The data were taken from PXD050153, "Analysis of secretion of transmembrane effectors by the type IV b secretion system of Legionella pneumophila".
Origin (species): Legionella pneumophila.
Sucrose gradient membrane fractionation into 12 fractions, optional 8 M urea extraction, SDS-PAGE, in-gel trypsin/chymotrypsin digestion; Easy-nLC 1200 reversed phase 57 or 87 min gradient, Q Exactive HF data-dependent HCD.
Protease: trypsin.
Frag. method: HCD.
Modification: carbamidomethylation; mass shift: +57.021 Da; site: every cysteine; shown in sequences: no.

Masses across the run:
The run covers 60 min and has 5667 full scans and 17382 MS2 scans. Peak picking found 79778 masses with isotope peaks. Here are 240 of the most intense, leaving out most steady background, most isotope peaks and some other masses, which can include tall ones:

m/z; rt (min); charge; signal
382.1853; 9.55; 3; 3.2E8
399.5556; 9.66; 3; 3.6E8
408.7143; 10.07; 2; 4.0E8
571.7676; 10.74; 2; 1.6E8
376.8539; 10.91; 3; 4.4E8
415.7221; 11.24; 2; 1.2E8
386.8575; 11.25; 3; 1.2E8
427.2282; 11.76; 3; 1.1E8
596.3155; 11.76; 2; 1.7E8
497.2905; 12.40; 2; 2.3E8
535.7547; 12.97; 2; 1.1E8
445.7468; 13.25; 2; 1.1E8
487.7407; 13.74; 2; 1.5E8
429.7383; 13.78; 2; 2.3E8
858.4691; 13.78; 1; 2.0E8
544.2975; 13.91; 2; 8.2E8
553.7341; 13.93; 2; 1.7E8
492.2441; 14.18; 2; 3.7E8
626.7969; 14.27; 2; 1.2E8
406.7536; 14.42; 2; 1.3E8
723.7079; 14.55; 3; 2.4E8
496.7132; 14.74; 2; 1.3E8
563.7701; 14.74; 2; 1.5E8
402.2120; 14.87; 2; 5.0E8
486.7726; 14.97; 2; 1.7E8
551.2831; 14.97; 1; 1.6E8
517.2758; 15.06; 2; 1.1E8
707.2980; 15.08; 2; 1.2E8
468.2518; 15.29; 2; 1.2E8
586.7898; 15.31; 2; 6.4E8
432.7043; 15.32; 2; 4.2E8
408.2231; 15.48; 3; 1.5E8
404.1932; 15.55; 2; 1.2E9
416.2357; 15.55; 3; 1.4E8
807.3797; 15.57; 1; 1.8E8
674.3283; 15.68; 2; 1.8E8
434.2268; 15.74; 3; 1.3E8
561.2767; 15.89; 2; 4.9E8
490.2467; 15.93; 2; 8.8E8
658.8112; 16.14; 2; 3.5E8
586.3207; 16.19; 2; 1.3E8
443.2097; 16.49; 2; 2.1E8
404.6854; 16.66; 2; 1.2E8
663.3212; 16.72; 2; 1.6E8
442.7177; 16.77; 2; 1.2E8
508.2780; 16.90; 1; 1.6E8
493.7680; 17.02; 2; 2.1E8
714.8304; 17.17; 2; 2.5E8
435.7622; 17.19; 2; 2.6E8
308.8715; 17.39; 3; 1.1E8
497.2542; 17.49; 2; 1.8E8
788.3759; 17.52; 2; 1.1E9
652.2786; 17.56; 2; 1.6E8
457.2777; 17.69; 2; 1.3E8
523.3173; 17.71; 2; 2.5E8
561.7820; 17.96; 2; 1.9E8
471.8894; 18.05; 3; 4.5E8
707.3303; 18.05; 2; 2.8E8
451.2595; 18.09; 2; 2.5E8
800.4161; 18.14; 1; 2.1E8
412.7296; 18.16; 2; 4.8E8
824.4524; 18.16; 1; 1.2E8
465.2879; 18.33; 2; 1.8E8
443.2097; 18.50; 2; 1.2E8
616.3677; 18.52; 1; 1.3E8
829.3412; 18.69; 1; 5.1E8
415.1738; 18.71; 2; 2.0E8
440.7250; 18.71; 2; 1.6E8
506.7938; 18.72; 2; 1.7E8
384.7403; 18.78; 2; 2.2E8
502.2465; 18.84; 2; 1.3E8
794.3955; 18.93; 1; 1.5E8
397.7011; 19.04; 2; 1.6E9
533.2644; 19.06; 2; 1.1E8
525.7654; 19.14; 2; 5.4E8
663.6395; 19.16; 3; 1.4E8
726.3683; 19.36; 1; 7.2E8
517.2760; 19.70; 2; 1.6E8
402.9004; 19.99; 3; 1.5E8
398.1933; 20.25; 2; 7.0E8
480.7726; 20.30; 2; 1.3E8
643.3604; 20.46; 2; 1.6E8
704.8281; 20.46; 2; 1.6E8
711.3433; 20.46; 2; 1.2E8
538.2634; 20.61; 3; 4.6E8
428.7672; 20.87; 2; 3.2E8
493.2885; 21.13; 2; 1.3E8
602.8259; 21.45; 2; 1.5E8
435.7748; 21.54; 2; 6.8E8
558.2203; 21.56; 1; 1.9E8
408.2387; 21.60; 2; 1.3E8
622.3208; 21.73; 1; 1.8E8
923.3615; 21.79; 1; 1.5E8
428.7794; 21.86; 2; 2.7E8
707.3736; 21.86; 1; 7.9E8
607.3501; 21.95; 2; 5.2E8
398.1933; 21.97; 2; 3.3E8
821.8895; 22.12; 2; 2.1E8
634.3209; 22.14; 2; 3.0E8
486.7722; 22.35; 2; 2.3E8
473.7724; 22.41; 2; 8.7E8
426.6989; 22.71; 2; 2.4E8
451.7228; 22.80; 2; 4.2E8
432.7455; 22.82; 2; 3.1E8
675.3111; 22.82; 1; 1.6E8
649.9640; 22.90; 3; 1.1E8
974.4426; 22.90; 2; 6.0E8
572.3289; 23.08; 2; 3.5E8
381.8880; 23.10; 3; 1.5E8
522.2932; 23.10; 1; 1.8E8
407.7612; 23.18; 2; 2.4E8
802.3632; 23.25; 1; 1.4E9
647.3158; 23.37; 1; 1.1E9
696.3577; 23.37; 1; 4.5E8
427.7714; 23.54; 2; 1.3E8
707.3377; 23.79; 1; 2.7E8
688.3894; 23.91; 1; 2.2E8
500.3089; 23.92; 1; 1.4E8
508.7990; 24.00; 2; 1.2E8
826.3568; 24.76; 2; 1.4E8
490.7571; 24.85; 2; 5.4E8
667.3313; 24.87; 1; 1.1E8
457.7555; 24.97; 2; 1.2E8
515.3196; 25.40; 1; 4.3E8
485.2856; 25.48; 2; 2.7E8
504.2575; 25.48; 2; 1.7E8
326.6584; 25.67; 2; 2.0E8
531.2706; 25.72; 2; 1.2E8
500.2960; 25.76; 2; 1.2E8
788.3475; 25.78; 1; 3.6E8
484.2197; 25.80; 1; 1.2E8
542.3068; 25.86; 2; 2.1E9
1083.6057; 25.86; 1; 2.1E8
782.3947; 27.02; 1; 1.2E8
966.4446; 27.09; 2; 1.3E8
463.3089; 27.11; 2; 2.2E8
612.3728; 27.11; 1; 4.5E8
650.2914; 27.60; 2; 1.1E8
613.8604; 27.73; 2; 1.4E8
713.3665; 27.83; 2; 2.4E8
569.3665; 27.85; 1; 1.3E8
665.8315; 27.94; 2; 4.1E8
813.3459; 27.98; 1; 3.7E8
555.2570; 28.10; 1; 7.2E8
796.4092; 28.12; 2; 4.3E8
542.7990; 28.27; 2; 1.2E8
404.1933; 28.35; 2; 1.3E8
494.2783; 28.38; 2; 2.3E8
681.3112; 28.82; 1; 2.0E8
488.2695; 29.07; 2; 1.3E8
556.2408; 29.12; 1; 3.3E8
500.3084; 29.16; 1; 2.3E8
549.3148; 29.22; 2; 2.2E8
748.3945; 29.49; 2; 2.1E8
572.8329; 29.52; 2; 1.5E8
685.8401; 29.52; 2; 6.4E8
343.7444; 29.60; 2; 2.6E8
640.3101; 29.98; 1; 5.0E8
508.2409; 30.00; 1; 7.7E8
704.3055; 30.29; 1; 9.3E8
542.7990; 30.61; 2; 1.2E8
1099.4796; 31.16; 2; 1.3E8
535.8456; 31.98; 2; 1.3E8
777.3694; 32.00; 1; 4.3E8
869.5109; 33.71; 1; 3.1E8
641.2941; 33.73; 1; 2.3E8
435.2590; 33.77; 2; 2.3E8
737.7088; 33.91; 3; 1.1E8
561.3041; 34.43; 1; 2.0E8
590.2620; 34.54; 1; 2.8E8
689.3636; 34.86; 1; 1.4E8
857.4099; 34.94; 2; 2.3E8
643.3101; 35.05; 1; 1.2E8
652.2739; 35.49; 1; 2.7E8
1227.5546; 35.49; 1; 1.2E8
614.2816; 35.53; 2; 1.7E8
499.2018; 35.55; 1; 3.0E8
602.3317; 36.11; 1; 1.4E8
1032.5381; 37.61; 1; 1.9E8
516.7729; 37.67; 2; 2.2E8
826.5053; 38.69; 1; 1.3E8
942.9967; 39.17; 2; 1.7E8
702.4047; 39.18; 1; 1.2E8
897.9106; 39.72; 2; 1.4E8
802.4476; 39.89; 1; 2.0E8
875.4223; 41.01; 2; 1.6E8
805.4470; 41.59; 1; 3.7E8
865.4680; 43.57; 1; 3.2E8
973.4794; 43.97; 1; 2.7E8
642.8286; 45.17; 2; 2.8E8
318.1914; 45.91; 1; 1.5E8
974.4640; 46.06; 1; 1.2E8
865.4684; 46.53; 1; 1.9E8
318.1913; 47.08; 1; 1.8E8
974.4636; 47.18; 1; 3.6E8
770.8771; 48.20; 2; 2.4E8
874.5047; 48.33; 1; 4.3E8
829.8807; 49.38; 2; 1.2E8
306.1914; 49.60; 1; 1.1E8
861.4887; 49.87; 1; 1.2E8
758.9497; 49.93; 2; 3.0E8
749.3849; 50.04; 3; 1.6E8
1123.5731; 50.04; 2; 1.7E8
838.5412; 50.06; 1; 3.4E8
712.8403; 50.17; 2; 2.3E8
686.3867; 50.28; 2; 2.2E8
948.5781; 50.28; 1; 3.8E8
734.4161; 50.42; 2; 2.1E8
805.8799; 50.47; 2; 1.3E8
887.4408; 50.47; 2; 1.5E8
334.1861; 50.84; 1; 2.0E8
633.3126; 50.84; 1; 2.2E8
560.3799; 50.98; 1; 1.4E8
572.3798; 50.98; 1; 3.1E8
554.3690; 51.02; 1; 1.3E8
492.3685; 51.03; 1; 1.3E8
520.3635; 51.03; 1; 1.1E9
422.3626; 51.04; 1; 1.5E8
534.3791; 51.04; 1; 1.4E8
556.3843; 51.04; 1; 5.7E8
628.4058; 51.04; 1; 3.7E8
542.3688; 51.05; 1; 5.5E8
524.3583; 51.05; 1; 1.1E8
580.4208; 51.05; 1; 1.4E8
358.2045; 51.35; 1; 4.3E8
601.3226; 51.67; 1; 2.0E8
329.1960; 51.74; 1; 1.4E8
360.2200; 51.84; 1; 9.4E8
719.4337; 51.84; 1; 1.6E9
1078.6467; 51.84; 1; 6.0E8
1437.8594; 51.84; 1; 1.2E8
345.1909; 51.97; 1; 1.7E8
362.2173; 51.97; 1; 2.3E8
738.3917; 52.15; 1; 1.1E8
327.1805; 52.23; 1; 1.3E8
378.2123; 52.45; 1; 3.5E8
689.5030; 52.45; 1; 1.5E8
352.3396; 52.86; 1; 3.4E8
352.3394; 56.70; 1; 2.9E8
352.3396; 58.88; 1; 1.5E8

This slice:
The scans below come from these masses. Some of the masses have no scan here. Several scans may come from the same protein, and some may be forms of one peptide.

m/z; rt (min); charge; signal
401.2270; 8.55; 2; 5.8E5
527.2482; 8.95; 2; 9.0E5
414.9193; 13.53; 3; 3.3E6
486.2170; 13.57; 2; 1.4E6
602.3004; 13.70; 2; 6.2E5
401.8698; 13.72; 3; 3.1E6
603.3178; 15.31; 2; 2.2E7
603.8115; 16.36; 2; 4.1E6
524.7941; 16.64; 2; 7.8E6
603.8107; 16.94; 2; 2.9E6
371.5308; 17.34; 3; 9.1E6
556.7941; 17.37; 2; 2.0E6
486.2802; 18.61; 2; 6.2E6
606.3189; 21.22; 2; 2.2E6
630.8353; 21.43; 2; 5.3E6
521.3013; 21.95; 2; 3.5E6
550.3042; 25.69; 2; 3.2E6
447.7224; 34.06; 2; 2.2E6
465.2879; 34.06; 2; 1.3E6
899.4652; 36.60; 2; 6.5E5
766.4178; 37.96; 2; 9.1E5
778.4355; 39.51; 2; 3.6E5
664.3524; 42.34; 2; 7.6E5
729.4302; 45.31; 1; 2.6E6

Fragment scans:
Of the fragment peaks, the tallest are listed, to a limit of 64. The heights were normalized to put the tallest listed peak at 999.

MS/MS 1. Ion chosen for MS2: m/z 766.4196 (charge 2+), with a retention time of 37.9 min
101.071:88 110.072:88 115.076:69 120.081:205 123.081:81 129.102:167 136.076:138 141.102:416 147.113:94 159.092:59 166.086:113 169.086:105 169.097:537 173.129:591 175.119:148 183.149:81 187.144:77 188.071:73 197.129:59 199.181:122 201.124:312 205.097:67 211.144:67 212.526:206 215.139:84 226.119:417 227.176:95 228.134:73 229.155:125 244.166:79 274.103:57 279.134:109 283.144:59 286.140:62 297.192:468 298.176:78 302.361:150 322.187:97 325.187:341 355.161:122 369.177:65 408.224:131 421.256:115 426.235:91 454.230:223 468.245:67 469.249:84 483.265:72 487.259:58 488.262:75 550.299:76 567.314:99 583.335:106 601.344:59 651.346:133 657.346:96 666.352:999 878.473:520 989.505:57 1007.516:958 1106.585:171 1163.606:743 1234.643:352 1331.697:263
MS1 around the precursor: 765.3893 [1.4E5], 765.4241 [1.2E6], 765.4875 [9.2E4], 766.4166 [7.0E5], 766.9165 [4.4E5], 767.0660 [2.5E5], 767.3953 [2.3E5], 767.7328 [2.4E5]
Assignment: SLPAGVELNTEVFR
Assignment confidence: 90%
What each peak is: 666.352 is y(12)^2+, 1007.516 is y(8), 1163.606 is y(10), 173.129 is a(2), 169.097 is int(PA), 878.473 is y(7), 226.119 is int(PAG), 141.102 is int(PA-CO), 1234.643 is y(11), 325.187 is int(PAGV), 201.124 is b(2), 1331.697 is y(12), 454.230 is int(PAGVE), 120.081 is immonium F, 1106.585 is y(9), 175.119 is y(1), 651.346 is y(5), 408.224 is b(5)-H2O, 421.256 is y(3), 567.314 is int(PAGVEL), 322.187 is y(2), 657.346 is y(12)-H2O^2+, 426.235 is b(5), 183.149 is int(LP-CO), 298.176 is b(3), 550.299 is y(4), 228.134 is int(LN), 211.144 is int(LP), 286.140 is int(GVE), 989.505 is y(8)-H2O

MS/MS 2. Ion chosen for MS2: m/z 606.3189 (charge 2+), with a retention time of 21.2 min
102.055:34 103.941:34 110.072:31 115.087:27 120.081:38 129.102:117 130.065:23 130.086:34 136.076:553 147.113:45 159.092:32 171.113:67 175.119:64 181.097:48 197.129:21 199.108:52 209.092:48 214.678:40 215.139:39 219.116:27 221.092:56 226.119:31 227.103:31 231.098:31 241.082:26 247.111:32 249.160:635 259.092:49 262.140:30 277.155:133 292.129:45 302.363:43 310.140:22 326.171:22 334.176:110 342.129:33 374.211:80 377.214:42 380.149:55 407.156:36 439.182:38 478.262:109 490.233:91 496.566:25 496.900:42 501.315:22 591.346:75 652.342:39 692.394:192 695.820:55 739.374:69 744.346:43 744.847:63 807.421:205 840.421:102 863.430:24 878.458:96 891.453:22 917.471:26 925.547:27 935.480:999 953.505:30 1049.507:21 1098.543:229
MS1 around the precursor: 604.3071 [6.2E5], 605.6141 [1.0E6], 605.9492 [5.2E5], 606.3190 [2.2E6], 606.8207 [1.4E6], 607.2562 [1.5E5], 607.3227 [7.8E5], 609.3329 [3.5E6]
Assignment: IYGADTLTTTR
Assignment confidence: 99%
What each peak is: 935.480 is y(9), 249.160 is a(2), 136.076 is immonium Y, 1098.543 is y(10), 807.421 is y(7), 692.394 is y(6), 277.155 is b(2), 334.176 is b(3), 478.262 is y(4), 878.458 is y(8), 591.346 is y(5), 175.119 is y(1), 221.092 is int(YG), 292.129 is int(YGA), 377.214 is y(3), 215.139 is int(TL), 407.156 is int(YGAD), 917.471 is y(9)-H2O, 197.129 is int(TL-H2O)

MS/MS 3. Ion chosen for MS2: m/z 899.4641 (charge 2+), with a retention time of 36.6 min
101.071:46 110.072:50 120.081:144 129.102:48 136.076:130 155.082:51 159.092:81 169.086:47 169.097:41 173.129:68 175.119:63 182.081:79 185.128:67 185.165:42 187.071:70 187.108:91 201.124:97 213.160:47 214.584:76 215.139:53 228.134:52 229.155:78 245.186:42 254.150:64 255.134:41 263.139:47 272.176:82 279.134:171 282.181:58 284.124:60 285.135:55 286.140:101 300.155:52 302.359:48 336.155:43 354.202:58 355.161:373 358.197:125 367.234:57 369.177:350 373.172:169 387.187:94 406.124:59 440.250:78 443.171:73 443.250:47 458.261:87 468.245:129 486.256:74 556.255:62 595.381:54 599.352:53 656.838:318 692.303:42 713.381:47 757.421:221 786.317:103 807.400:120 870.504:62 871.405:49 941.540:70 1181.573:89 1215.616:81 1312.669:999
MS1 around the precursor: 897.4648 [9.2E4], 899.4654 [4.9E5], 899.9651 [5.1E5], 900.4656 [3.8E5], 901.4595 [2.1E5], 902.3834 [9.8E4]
Assignment: ADVSLPGGCAIGTRPVDL
Assignment confidence: 99%
What each peak is: 1312.669 is y(13), 355.161 is b(4)-H2O, 656.838 is y(13)^2+, 757.421 is y(7), 373.172 is b(4), 468.245 is b(5)-H2O, 286.140 is b(3), 201.124 is int(SL), 187.108 is int(VS), 1181.573 is b(13)-H2O, 458.261 is a(5), 1215.616 is y(12), 486.256 is b(5), 443.171 is int(PGGCA), 941.540 is y(9), 187.071 is b(2), 173.129 is int(SL-CO), 185.128 is int(AI), 556.255 is int(PGGCAI), 870.504 is y(8), 599.352 is y(5), 155.082 is int(PG), 443.250 is y(4), 713.381 is y(14)^2+, 169.097 is int(VS-H2O)

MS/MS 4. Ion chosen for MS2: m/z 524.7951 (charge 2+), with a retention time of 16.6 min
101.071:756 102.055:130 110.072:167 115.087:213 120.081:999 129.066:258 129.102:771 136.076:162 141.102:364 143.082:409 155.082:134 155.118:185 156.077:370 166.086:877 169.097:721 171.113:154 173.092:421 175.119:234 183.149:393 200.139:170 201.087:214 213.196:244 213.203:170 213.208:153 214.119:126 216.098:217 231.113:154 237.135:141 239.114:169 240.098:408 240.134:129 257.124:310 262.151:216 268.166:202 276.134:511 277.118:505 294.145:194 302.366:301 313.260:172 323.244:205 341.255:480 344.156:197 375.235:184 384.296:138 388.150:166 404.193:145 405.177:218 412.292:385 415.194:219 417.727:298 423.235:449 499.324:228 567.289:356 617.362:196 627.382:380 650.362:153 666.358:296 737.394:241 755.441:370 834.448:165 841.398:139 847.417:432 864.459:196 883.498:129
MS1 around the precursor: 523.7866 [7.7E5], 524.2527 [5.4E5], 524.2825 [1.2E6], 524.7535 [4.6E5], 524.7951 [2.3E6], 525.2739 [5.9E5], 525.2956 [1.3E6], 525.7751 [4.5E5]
Assignment: KIVASQQQF
Assignment confidence: 99%
What each peak is: 120.081 is immonium F, 166.086 is y(1), 101.071 is immonium Q, 276.134 is y(2)-H2O, 277.118 is y(2)-NH3, 341.255 is b(3), 412.292 is b(4), 627.382 is b(6), 755.441 is b(7), 499.324 is b(5), 415.194 is int(ASQQ), 405.177 is y(3)-NH3, 323.244 is b(3)-H2O, 344.156 is int(SQQ), 294.145 is y(2), 313.260 is a(3), 404.193 is y(3)-H2O, 384.296 is a(4), 883.498 is b(8)

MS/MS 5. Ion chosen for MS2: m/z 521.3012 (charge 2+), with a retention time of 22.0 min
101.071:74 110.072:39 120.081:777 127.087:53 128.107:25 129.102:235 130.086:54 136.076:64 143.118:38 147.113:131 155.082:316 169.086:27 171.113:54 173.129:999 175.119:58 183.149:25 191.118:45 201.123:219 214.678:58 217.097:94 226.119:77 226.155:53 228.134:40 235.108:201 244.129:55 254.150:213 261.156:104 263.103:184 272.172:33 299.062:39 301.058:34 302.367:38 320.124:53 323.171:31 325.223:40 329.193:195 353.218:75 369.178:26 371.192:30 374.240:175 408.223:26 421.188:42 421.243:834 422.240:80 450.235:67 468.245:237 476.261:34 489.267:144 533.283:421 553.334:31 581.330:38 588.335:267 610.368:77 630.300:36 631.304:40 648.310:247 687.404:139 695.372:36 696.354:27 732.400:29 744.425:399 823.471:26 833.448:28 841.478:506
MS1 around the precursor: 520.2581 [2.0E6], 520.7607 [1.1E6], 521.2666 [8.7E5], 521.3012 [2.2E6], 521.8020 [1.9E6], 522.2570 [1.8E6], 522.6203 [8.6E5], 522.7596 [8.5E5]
Assignment: TVPGVVDINK
Assignment confidence: 99%
What each peak is: 173.129 is a(2), 421.243 is y(8)^2+, 841.478 is y(8), 744.425 is y(7), 155.082 is int(PG), 588.335 is y(5), 468.245 is int(PGVVD), 129.102 is y(1)-H2O, 201.123 is b(2), 254.150 is int(VPG), 374.240 is y(3), 489.267 is y(4), 687.404 is y(6), 147.113 is y(1), 261.156 is y(2), 353.218 is int(VPGV), 244.129 is y(2)-NH3, 130.086 is y(1)-NH3, 127.087 is int(PG-CO), 228.134 is int(IN), 581.330 is int(PGVVDI), 553.334 is b(6), 371.192 is int(GVVD), 823.471 is y(8)-H2O

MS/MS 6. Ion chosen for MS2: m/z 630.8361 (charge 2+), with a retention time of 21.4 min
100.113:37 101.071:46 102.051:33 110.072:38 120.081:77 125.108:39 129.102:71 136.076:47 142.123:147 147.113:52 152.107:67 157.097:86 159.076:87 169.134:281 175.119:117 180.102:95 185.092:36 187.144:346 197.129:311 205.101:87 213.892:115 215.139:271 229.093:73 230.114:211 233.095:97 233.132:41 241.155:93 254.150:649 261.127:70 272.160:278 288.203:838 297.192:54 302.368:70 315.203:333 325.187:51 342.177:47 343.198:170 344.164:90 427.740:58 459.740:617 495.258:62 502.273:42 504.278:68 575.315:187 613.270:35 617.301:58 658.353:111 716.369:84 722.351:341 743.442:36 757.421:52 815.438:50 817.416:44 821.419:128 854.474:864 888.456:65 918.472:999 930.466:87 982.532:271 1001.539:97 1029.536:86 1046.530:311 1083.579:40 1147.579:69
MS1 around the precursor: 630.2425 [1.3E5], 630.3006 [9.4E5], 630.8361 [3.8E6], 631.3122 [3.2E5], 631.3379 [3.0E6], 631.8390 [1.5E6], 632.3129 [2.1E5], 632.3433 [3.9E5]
Assignment: LTGAPVM(ox)ATDLR
Assignment confidence: 99%
What each peak is: 918.472 is y(8), 854.474 is y(8)-CH4SO, 288.203 is y(2), 254.150 is b(3)-H2O, 459.740 is y(8)^2+, 187.144 is a(2), 722.351 is y(6), 315.203 is a(4), 1046.530 is y(10), 197.129 is b(2)-H2O, 272.160 is b(3), 215.139 is b(2), 982.532 is y(10)-CH4SO, 230.114 is int(TGA), 575.315 is y(5), 343.198 is b(4), 821.419 is y(7), 175.119 is y(1), 658.353 is y(6)-CH4SO, 344.164 is int(PVM(ox)), 159.076 is int(TG), 1147.579 is y(11), 504.278 is y(4), 495.258 is y(9)^2+, 427.740 is y(8)-CH4SO^2+, 757.421 is y(7)-CH4SO, 325.187 is b(4)-H2O, 1083.579 is y(11)-CH4SO

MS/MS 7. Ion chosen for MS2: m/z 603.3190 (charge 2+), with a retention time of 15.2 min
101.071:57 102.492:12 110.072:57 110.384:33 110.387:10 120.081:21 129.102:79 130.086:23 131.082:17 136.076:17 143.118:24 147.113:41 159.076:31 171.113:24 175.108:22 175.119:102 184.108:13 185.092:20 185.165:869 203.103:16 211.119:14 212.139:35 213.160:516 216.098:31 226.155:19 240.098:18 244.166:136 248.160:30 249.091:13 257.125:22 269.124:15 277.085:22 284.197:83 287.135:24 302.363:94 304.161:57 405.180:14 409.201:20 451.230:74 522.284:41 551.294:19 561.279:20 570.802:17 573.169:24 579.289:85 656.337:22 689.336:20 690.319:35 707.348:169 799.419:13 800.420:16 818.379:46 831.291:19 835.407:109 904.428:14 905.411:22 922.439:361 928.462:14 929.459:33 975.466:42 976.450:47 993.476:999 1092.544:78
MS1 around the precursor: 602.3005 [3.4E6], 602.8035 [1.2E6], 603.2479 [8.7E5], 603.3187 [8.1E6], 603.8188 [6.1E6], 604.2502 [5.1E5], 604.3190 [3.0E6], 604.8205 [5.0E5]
Assignment: IVASQQQFER
Assignment confidence: 99%
What each peak is: 993.476 is y(8), 185.165 is a(2), 213.160 is b(2), 922.439 is y(7), 707.348 is y(5), 835.407 is y(6), 175.119 is y(1), 579.289 is y(4), 284.197 is b(3), 1092.544 is y(9), 451.230 is y(3), 101.071 is immonium Q, 304.161 is y(2), 976.450 is y(8)-NH3, 818.379 is y(6)-NH3, 975.466 is y(8)-H2O, 690.319 is y(5)-NH3, 159.076 is int(AS), 216.098 is int(SQ), 287.135 is y(2)-NH3, 171.113 is int(VA), 143.118 is int(VA-CO), 905.411 is y(7)-NH3, 257.125 is int(QQ), 120.081 is immonium F, 689.336 is y(5)-H2O, 409.201 is y(6)-H2O^2+, 561.279 is y(4)-H2O, 131.082 is int(AS-CO), 904.428 is y(7)-H2O, 405.180 is int(QFE)

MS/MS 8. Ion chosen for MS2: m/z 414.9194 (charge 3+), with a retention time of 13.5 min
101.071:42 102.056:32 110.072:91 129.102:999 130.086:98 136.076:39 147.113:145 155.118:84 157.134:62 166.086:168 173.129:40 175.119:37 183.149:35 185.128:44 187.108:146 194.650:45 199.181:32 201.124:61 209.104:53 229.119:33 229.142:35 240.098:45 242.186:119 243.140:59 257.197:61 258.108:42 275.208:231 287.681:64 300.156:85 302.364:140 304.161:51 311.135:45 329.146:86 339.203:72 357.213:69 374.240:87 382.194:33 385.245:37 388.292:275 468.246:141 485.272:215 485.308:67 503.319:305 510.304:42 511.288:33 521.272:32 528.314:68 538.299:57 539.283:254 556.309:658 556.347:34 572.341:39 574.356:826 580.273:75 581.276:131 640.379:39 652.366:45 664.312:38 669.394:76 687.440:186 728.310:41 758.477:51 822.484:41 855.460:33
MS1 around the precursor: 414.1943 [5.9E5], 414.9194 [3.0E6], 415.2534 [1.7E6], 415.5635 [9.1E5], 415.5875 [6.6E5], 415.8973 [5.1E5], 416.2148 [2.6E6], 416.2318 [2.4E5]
Assignment: KVEQALADIKK
Assignment confidence: 99%
What each peak is: 129.102 is y(1)-H2O, 574.356 is y(5), 556.309 is b(5), 503.319 is y(4), 388.292 is y(3), 539.283 is b(5)-NH3, 275.208 is y(2), 485.272 is b(4), 687.440 is y(6), 147.113 is y(1), 468.246 is b(4)-NH3, 242.186 is int(IK), 130.086 is y(1)-NH3, 329.146 is int(EQA), 300.156 is int(LAD), 669.394 is b(6), 339.203 is b(3)-H2O, 357.213 is b(3), 528.314 is a(5), 485.308 is y(4)-H2O, 287.681 is y(5)^2+, 157.134 is int(AL-CO), 201.124 is int(VE-CO), 257.197 is y(2)-H2O, 243.140 is b(4)^2+, 538.299 is b(5)-H2O, 758.477 is y(7), 240.098 is int(EQ-H2O), 194.650 is y(3)^2+, 311.135 is int(EQA-H2O), 652.366 is b(6)-NH3, 185.128 is int(AL), 101.071 is immonium Q, 258.108 is int(EQ), 556.347 is y(5)-H2O, 229.119 is int(VE), 855.460 is b(8), 102.056 is immonium E

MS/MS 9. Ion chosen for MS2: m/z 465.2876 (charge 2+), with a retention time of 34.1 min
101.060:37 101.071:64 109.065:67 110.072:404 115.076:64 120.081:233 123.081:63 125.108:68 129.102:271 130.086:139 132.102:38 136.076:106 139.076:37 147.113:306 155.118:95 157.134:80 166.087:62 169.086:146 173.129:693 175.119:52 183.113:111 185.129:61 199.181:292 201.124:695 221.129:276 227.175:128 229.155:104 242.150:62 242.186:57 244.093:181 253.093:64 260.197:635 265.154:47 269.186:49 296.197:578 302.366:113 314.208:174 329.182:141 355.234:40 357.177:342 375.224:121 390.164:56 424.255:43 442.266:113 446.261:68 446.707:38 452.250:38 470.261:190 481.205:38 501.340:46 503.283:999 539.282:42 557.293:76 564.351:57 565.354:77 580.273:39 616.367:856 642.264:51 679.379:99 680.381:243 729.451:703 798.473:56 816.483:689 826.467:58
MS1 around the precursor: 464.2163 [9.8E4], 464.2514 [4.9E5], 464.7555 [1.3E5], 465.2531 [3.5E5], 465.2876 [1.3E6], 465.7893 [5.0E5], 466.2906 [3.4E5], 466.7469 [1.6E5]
Assignment: LSLLGADIK
Assignment confidence: 99%
What each peak is: 503.283 is y(5), 616.367 is y(6), 729.451 is y(7), 201.124 is b(2), 173.129 is a(2), 816.483 is y(8), 260.197 is y(2), 296.197 is b(3)-H2O, 357.177 is int(LGAD), 147.113 is y(1), 199.181 is int(LL-CO), 129.102 is y(1)-H2O, 244.093 is int(GAD), 314.208 is b(3), 130.086 is y(1)-NH3, 227.175 is int(LL), 375.224 is y(3), 183.113 is b(2)-H2O, 446.261 is y(4), 242.150 is int(LGA), 242.186 is y(2)-H2O, 798.473 is y(8)-H2O, 355.234 is int(LLGA)

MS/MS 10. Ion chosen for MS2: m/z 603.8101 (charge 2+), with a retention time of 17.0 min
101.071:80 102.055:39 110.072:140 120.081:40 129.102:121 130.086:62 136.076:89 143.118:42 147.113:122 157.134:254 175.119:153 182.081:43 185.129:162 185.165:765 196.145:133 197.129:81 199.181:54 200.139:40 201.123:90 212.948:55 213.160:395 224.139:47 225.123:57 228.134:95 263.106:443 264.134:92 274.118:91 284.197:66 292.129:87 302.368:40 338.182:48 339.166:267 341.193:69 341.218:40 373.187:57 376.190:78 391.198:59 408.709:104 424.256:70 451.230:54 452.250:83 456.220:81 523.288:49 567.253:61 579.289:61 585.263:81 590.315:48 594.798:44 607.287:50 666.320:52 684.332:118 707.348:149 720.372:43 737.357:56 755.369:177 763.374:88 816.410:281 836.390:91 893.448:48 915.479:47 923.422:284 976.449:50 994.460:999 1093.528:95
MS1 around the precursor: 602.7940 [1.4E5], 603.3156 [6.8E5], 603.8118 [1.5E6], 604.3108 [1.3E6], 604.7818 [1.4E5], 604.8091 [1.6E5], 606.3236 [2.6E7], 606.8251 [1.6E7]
Compared with scan 7, the neutral mass is about 0.98 Da heavier. The peaks in common include scan 7's b(2), b(3), y(1), y(3), y(4) and y(5). Moved by the same mass: that scan's y(6) to 836.390, y(7) to 923.422, y(8) to 994.460, y(9) to 1093.528.
Assignment: IVASQ(deam)QQFER
Assignment confidence: 98%
What each peak is: 994.460 is y(8), 185.165 is a(2), 213.160 is b(2), 923.422 is y(7), 175.119 is y(1), 707.348 is y(5), 1093.528 is y(9), 836.390 is y(6), 101.071 is immonium Q, 284.197 is b(3), 579.289 is y(4), 451.230 is y(3), 976.449 is y(8)-H2O, 594.798 is parent-H2O^2+, 120.081 is immonium F, 102.055 is immonium E

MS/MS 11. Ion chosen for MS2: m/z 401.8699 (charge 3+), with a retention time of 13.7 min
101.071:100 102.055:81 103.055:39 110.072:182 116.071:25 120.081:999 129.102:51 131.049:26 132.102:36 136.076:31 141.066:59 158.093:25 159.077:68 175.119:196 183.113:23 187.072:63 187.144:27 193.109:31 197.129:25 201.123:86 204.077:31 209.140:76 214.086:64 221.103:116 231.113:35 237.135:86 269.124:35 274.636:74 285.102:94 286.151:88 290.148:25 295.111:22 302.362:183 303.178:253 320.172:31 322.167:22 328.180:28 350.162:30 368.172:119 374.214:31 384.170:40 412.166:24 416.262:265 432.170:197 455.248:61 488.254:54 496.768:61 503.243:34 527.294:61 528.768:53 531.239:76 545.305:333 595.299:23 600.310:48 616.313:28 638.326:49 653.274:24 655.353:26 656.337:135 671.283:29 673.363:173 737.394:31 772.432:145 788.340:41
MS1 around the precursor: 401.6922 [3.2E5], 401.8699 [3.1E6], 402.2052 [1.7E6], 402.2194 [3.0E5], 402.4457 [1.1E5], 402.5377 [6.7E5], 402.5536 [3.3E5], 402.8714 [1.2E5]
Assignment: FM(ox)HVQELQR
Assignment confidence: 99%
What each peak is: 120.081 is immonium F, 545.305 is y(4), 416.262 is y(3), 303.178 is y(2), 432.170 is b(3), 175.119 is y(1), 110.072 is immonium H, 673.363 is y(5), 772.432 is y(6), 656.337 is y(5)-NH3, 368.172 is b(3)-CH4SO, 101.071 is immonium Q, 285.102 is int(M(ox)H), 286.151 is y(2)-NH3, 237.135 is int(HV), 102.055 is immonium E, 531.239 is b(4), 209.140 is int(HV-CO), 455.248 is y(7)^2+, 496.768 is y(8)-CH4SO^2+, 527.294 is y(4)-H2O, 528.768 is y(8)^2+, 788.340 is b(6), 384.170 is int(M(ox)HV), 231.113 is b(2)-CH4SO, 503.243 is a(4), 328.180 is y(5)-H2O^2+, 655.353 is y(5)-H2O, 158.093 is y(1)-NH3, 595.299 is b(5)-CH4SO, 295.111 is b(2)

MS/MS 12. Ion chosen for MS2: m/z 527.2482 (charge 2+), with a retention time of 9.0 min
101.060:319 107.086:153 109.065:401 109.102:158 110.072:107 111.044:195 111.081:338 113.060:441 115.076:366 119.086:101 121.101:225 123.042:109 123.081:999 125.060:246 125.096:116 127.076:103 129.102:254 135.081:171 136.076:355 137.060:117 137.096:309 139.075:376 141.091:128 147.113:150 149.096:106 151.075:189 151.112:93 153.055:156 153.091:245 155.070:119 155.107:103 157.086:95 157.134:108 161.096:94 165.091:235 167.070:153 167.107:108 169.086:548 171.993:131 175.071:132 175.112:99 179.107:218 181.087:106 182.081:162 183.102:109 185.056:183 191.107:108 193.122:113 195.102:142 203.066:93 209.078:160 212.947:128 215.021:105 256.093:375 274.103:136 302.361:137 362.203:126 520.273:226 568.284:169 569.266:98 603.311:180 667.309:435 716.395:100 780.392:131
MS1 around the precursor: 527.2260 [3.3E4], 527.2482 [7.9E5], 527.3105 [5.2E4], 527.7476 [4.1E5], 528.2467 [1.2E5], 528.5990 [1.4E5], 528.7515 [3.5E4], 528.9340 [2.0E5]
Assignment: DSAIM(ox)SASQK
Assignment confidence: 99%
What each peak is: 667.309 is y(6), 256.093 is b(3)-H2O, 129.102 is y(1)-H2O, 520.273 is y(5), 185.056 is b(2)-H2O, 603.311 is y(6)-CH4SO, 147.113 is y(1), 274.103 is b(3), 175.071 is a(2), 780.392 is y(7), 362.203 is y(3), 716.395 is y(7)-CH4SO, 203.066 is b(2)

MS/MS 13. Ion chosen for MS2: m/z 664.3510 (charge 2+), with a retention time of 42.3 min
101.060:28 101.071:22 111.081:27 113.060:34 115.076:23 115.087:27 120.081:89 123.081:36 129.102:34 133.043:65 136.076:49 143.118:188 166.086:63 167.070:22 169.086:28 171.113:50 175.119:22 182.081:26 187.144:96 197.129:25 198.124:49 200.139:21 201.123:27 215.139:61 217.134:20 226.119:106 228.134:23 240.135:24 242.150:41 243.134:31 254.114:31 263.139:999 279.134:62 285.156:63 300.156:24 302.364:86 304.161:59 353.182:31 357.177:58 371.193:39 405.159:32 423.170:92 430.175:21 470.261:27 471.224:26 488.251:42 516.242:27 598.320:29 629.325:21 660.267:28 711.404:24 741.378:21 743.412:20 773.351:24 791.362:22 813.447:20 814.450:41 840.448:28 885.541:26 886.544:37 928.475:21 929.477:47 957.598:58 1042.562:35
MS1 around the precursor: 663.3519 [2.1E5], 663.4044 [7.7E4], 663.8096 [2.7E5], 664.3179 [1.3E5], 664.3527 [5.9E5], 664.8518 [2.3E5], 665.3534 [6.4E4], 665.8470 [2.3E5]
Assignment: AVADIQLEPQPF
Assignment confidence: 99%
What each peak is: 263.139 is y(2), 143.118 is a(2), 226.119 is int(PQ), 120.081 is immonium F, 166.086 is y(1), 215.139 is int(LE-CO), 357.177 is b(4), 171.113 is b(2), 198.124 is int(PQ-CO), 488.251 is y(4), 242.150 is b(3), 371.193 is int(QLE), 353.182 is int(QLE-H2O), 243.134 is int(LE), 598.320 is b(6), 840.448 is b(8), 470.261 is b(5), 471.224 is y(4)-NH3, 711.404 is b(7), 300.156 is int(ADI), 101.071 is immonium Q

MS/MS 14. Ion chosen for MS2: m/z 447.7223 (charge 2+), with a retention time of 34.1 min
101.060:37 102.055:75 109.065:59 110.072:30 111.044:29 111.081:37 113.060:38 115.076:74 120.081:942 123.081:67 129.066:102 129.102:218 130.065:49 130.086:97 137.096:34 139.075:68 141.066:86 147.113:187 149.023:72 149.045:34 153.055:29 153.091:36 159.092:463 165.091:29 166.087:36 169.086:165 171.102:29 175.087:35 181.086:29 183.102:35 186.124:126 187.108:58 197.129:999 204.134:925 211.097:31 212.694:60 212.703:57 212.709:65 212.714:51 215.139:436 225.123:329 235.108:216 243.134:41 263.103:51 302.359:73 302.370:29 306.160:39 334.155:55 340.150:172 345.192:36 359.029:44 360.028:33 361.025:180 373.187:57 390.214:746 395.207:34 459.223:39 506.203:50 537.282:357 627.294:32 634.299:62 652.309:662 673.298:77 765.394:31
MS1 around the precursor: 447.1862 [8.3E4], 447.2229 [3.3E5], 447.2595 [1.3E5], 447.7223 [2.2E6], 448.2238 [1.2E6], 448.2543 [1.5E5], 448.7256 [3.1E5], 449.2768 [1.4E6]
Assignment: unassigned

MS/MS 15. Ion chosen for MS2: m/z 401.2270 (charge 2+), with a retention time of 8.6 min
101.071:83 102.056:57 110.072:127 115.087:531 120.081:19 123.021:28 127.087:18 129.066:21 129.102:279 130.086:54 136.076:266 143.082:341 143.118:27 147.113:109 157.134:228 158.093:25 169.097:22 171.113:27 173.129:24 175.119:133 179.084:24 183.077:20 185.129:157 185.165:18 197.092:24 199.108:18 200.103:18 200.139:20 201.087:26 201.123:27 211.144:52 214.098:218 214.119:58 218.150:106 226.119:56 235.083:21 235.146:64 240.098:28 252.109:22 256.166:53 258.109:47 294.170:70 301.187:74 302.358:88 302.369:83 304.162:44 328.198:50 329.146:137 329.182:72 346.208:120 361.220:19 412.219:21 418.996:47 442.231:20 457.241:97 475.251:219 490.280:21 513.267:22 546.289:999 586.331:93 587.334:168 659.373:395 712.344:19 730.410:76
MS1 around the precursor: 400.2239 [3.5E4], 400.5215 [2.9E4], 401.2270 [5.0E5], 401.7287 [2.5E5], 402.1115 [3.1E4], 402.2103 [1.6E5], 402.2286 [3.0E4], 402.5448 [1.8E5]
Assignment: AAIAEQAK
Assignment confidence: 99%
What each peak is: 546.289 is y(5), 115.087 is a(2), 659.373 is y(6), 143.082 is b(2), 129.102 is y(1)-H2O, 157.134 is int(AI-CO), 475.251 is y(4), 185.129 is int(AI), 329.146 is int(AEQ), 346.208 is y(3), 147.113 is y(1), 218.150 is y(2), 457.241 is y(4)-H2O, 101.071 is immonium Q, 730.410 is y(7), 329.182 is y(3)-NH3, 102.056 is immonium E, 130.086 is y(1)-NH3, 256.166 is b(3), 328.198 is y(3)-H2O, 258.109 is int(EQ), 240.098 is int(EQ-H2O), 201.123 is y(2)-NH3, 201.087 is int(AE), 183.077 is int(AE-H2O), 442.231 is int(IAEQ), 200.139 is y(2)-H2O, 200.103 is int(QA)

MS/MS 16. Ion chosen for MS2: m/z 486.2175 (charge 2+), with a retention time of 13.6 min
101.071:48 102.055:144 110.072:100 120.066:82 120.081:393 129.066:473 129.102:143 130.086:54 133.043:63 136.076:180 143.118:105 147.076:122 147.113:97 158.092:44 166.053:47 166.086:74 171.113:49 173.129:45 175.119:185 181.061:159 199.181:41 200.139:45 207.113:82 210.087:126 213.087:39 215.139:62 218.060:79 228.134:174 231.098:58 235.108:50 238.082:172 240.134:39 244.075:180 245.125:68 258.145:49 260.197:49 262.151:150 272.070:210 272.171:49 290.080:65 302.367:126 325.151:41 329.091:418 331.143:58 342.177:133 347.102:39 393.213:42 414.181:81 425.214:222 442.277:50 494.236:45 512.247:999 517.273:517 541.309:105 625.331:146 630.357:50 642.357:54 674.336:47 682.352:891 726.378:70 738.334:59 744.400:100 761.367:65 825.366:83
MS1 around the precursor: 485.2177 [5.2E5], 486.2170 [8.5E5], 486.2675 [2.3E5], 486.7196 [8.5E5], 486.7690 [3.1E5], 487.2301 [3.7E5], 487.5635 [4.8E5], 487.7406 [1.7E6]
Assignment: ECGLSYSR
Assignment confidence: 99%
What each peak is: 512.247 is y(4), 682.352 is y(6), 329.091 is b(3)-H2O, 425.214 is y(3), 272.070 is b(2)-H2O, 175.119 is y(1), 136.076 is immonium Y, 262.151 is y(2), 625.331 is y(5), 102.055 is a(1), 143.118 is int(GL-CO), 218.060 is int(CG), 245.125 is y(2)-NH3, 290.080 is b(2), 133.043 is immonium C(cam), 331.143 is int(CGL), 171.113 is int(GL), 258.145 is int(GLS), 494.236 is y(4)-H2O, 158.092 is y(1)-NH3, 347.102 is b(3), 240.134 is int(GLS-H2O)

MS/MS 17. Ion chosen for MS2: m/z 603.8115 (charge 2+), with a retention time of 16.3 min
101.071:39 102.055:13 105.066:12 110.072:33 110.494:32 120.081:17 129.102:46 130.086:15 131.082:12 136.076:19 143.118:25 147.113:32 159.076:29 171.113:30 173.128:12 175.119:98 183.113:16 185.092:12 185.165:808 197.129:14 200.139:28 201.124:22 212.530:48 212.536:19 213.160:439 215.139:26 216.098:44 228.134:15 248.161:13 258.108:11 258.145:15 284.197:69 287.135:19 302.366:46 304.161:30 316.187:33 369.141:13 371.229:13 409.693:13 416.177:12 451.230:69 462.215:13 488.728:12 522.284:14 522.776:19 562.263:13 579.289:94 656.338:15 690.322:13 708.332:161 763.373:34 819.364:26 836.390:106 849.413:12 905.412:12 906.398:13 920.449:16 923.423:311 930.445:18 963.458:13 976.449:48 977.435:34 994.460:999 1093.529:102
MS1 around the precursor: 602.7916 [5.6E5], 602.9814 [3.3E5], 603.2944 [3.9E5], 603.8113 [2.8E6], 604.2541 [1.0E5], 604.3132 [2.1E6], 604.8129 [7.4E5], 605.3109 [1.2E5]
Same precursor as scan 10. A modification may sit on another residue here, which would move the fragments between the two sites. Shared peaks include scan 10's b(3), y(1), y(3), y(4), y(6), y(7), y(8) and y(9).
Assignment: IVASQQ(deam)QFER
Assignment confidence: 98%
What each peak is: 994.460 is y(8), 185.165 is a(2), 213.160 is b(2), 923.423 is y(7), 708.332 is y(5), 836.390 is y(6), 1093.529 is y(9), 175.119 is y(1), 579.289 is y(4), 451.230 is y(3), 284.197 is b(3), 976.449 is y(8)-H2O, 216.098 is int(SQ), 101.071 is immonium Q, 977.435 is y(8)-NH3, 171.113 is int(VA), 304.161 is y(2), 159.076 is int(AS), 819.364 is y(6)-NH3, 143.118 is int(VA-CO), 287.135 is y(2)-NH3, 120.081 is immonium F, 258.145 is int(VAS), 562.263 is y(4)-NH3, 906.398 is y(7)-NH3, 371.229 is b(4), 102.055 is immonium E, 409.693 is y(6)-H2O^2+, 690.322 is y(5)-H2O, 462.215 is y(7)^2+, 488.728 is y(8)-H2O^2+, 131.082 is int(AS-CO), 416.177 is int(ASQQ(deam)), 905.412 is y(7)-H2O, 258.108 is int(QQ(deam))

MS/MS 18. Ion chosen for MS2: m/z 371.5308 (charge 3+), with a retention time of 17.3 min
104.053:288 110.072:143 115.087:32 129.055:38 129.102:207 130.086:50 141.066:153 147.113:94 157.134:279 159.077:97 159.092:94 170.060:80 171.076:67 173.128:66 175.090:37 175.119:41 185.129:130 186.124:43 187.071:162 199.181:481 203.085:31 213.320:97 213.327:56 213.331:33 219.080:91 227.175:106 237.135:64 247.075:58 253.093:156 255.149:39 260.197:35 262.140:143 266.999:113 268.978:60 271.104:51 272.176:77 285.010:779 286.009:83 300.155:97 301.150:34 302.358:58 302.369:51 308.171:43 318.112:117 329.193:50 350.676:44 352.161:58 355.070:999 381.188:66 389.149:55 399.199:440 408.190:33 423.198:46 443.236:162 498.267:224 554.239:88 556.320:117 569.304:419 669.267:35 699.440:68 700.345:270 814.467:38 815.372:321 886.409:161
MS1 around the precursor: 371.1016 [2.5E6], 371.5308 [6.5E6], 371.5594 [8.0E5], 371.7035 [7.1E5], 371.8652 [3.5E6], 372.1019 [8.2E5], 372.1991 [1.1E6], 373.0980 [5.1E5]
Assignment: ILADMAVHDK
Assignment confidence: 99%
What each peak is: 199.181 is a(2), 399.199 is y(3), 569.304 is y(5), 815.372 is y(7), 104.053 is immonium M, 700.345 is y(6), 498.267 is y(4), 129.102 is y(1)-H2O, 886.409 is y(8), 262.140 is y(2), 110.072 is immonium H, 318.112 is int(ADM), 227.175 is b(2), 300.155 is int(LAD), 147.113 is y(1), 381.188 is y(3)-H2O, 352.161 is int(VHD), 389.149 is int(ADMA), 130.086 is y(1)-NH3, 423.198 is int(AVHD), 350.676 is y(6)^2+, 308.171 is int(AVH), 408.190 is y(7)^2+

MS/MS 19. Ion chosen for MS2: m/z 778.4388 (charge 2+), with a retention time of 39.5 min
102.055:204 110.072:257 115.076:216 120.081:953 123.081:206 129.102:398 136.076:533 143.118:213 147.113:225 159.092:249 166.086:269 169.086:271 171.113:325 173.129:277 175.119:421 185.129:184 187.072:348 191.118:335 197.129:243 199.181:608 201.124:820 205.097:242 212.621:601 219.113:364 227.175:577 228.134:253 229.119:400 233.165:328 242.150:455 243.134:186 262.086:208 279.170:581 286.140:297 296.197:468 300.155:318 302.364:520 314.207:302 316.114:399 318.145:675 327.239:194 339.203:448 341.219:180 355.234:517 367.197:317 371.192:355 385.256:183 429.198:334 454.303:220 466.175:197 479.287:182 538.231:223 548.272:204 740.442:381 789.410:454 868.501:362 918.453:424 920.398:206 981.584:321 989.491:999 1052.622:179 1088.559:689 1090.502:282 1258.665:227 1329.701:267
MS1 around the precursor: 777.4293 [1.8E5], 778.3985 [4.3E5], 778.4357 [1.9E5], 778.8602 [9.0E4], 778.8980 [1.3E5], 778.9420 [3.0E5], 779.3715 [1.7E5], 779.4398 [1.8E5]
Assignment: ILAGLVAEGETVVER
Assignment confidence: 99%
What each peak is: 989.491 is y(9), 1088.559 is y(10), 199.181 is a(2), 227.175 is b(2), 355.234 is b(4), 242.150 is int(LAG), 789.410 is y(7), 918.453 is y(8), 175.119 is y(1), 316.114 is int(EGE), 300.155 is int(VAE), 1329.701 is y(13), 1258.665 is y(12), 102.055 is immonium E, 327.239 is a(4), 341.219 is int(AGLV)

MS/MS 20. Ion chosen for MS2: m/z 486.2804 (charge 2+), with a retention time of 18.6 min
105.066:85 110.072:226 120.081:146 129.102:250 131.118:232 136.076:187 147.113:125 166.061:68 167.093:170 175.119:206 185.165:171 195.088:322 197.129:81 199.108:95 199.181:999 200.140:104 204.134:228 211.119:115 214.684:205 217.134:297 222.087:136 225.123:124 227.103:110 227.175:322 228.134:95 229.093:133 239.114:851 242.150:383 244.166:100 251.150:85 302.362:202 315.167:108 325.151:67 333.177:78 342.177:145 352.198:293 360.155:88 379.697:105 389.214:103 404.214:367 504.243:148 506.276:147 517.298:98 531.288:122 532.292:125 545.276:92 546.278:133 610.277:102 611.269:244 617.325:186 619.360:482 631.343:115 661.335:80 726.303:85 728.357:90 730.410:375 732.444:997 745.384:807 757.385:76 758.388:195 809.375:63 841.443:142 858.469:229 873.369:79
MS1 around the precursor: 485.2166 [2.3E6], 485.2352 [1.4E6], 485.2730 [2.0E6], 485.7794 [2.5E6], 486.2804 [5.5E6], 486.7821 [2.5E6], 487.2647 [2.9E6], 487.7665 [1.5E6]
Assignment: LLNNIAEGK
Assignment confidence: 99%
What each peak is: 199.181 is a(2), 745.384 is y(7), 404.214 is y(4), 227.175 is b(2), 129.102 is y(1)-H2O, 858.469 is y(8), 204.134 is y(2), 342.177 is int(LNN), 841.443 is y(8)-NH3, 147.113 is y(1), 631.343 is y(6), 315.167 is y(3)-H2O, 517.298 is y(5), 728.357 is y(7)-NH3, 333.177 is y(3)

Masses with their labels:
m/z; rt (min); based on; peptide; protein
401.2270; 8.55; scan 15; AAIAEQAK; rplT
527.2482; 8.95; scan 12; DSAIM(ox)SASQK; skp
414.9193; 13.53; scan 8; KVEQALADIKK; ceaA
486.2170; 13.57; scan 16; ECGLSYSR; rplT
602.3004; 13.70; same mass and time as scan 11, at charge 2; FM(ox)HVQELQR; murA
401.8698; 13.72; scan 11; FM(ox)HVQELQR; murA
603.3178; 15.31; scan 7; IVASQQQFER; skp
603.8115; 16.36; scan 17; IVASQQ(deam)QFER; skp
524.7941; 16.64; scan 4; KIVASQQQF; skp
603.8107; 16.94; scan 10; IVASQ(deam)QQFER; skp
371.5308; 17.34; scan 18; ILADMAVHDK; rplT
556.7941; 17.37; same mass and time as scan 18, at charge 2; ILADMAVHDK; rplT
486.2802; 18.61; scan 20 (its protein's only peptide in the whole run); LLNNIAEGK; S1/P1 nuclease (A0AAN5PXX8) (rests on one peptide)
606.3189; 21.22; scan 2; IYGADTLTTTR; ceaA
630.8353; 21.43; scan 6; LTGAPVM(ox)ATDLR; murA
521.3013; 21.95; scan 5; TVPGVVDINK; ceaA
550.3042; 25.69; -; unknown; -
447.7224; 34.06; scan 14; unknown; -
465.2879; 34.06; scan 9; LSLLGADIK; murA
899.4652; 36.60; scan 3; ADVSLPGGCAIGTRPVDL; murA
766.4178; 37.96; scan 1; SLPAGVELNTEVFR; ceaA
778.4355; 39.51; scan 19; ILAGLVAEGETVVER; murA
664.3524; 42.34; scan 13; AVADIQLEPQPF; ceaA
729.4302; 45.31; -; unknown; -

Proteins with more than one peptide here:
- Scans 1, 2, 5, 8 and 13: 5 peptides of Chemiosmotic efflux system protein A-like protein (ceaA, Q8RNQ8). These scans cover residues 289-324, 726-735 and 825-836 of its 1066 residues.
- Scans 3, 6, 9, 11 and 19: 5 peptides of UDP-N-acetylglucosamine 1-carboxyvinyltransferase (murA, Q5ZX85). These scans cover residues 109-126, 335-343, 363-374, 380-394 and 409-417 of its 422 residues.
- Scans 4, 7, 10, 12 and 17: 3 peptides of OmpH family outer membrane protein (skp, A0A128SPV2). These scans cover residues 77-86 and 92-102 of its 166 residues.
- Scans 15, 16 and 18: 3 peptides of Large ribosomal subunit protein bL20 (rplT, Q5ZS07). These scans cover residues 71-78, 94-103 and 107-114 of its 119 residues.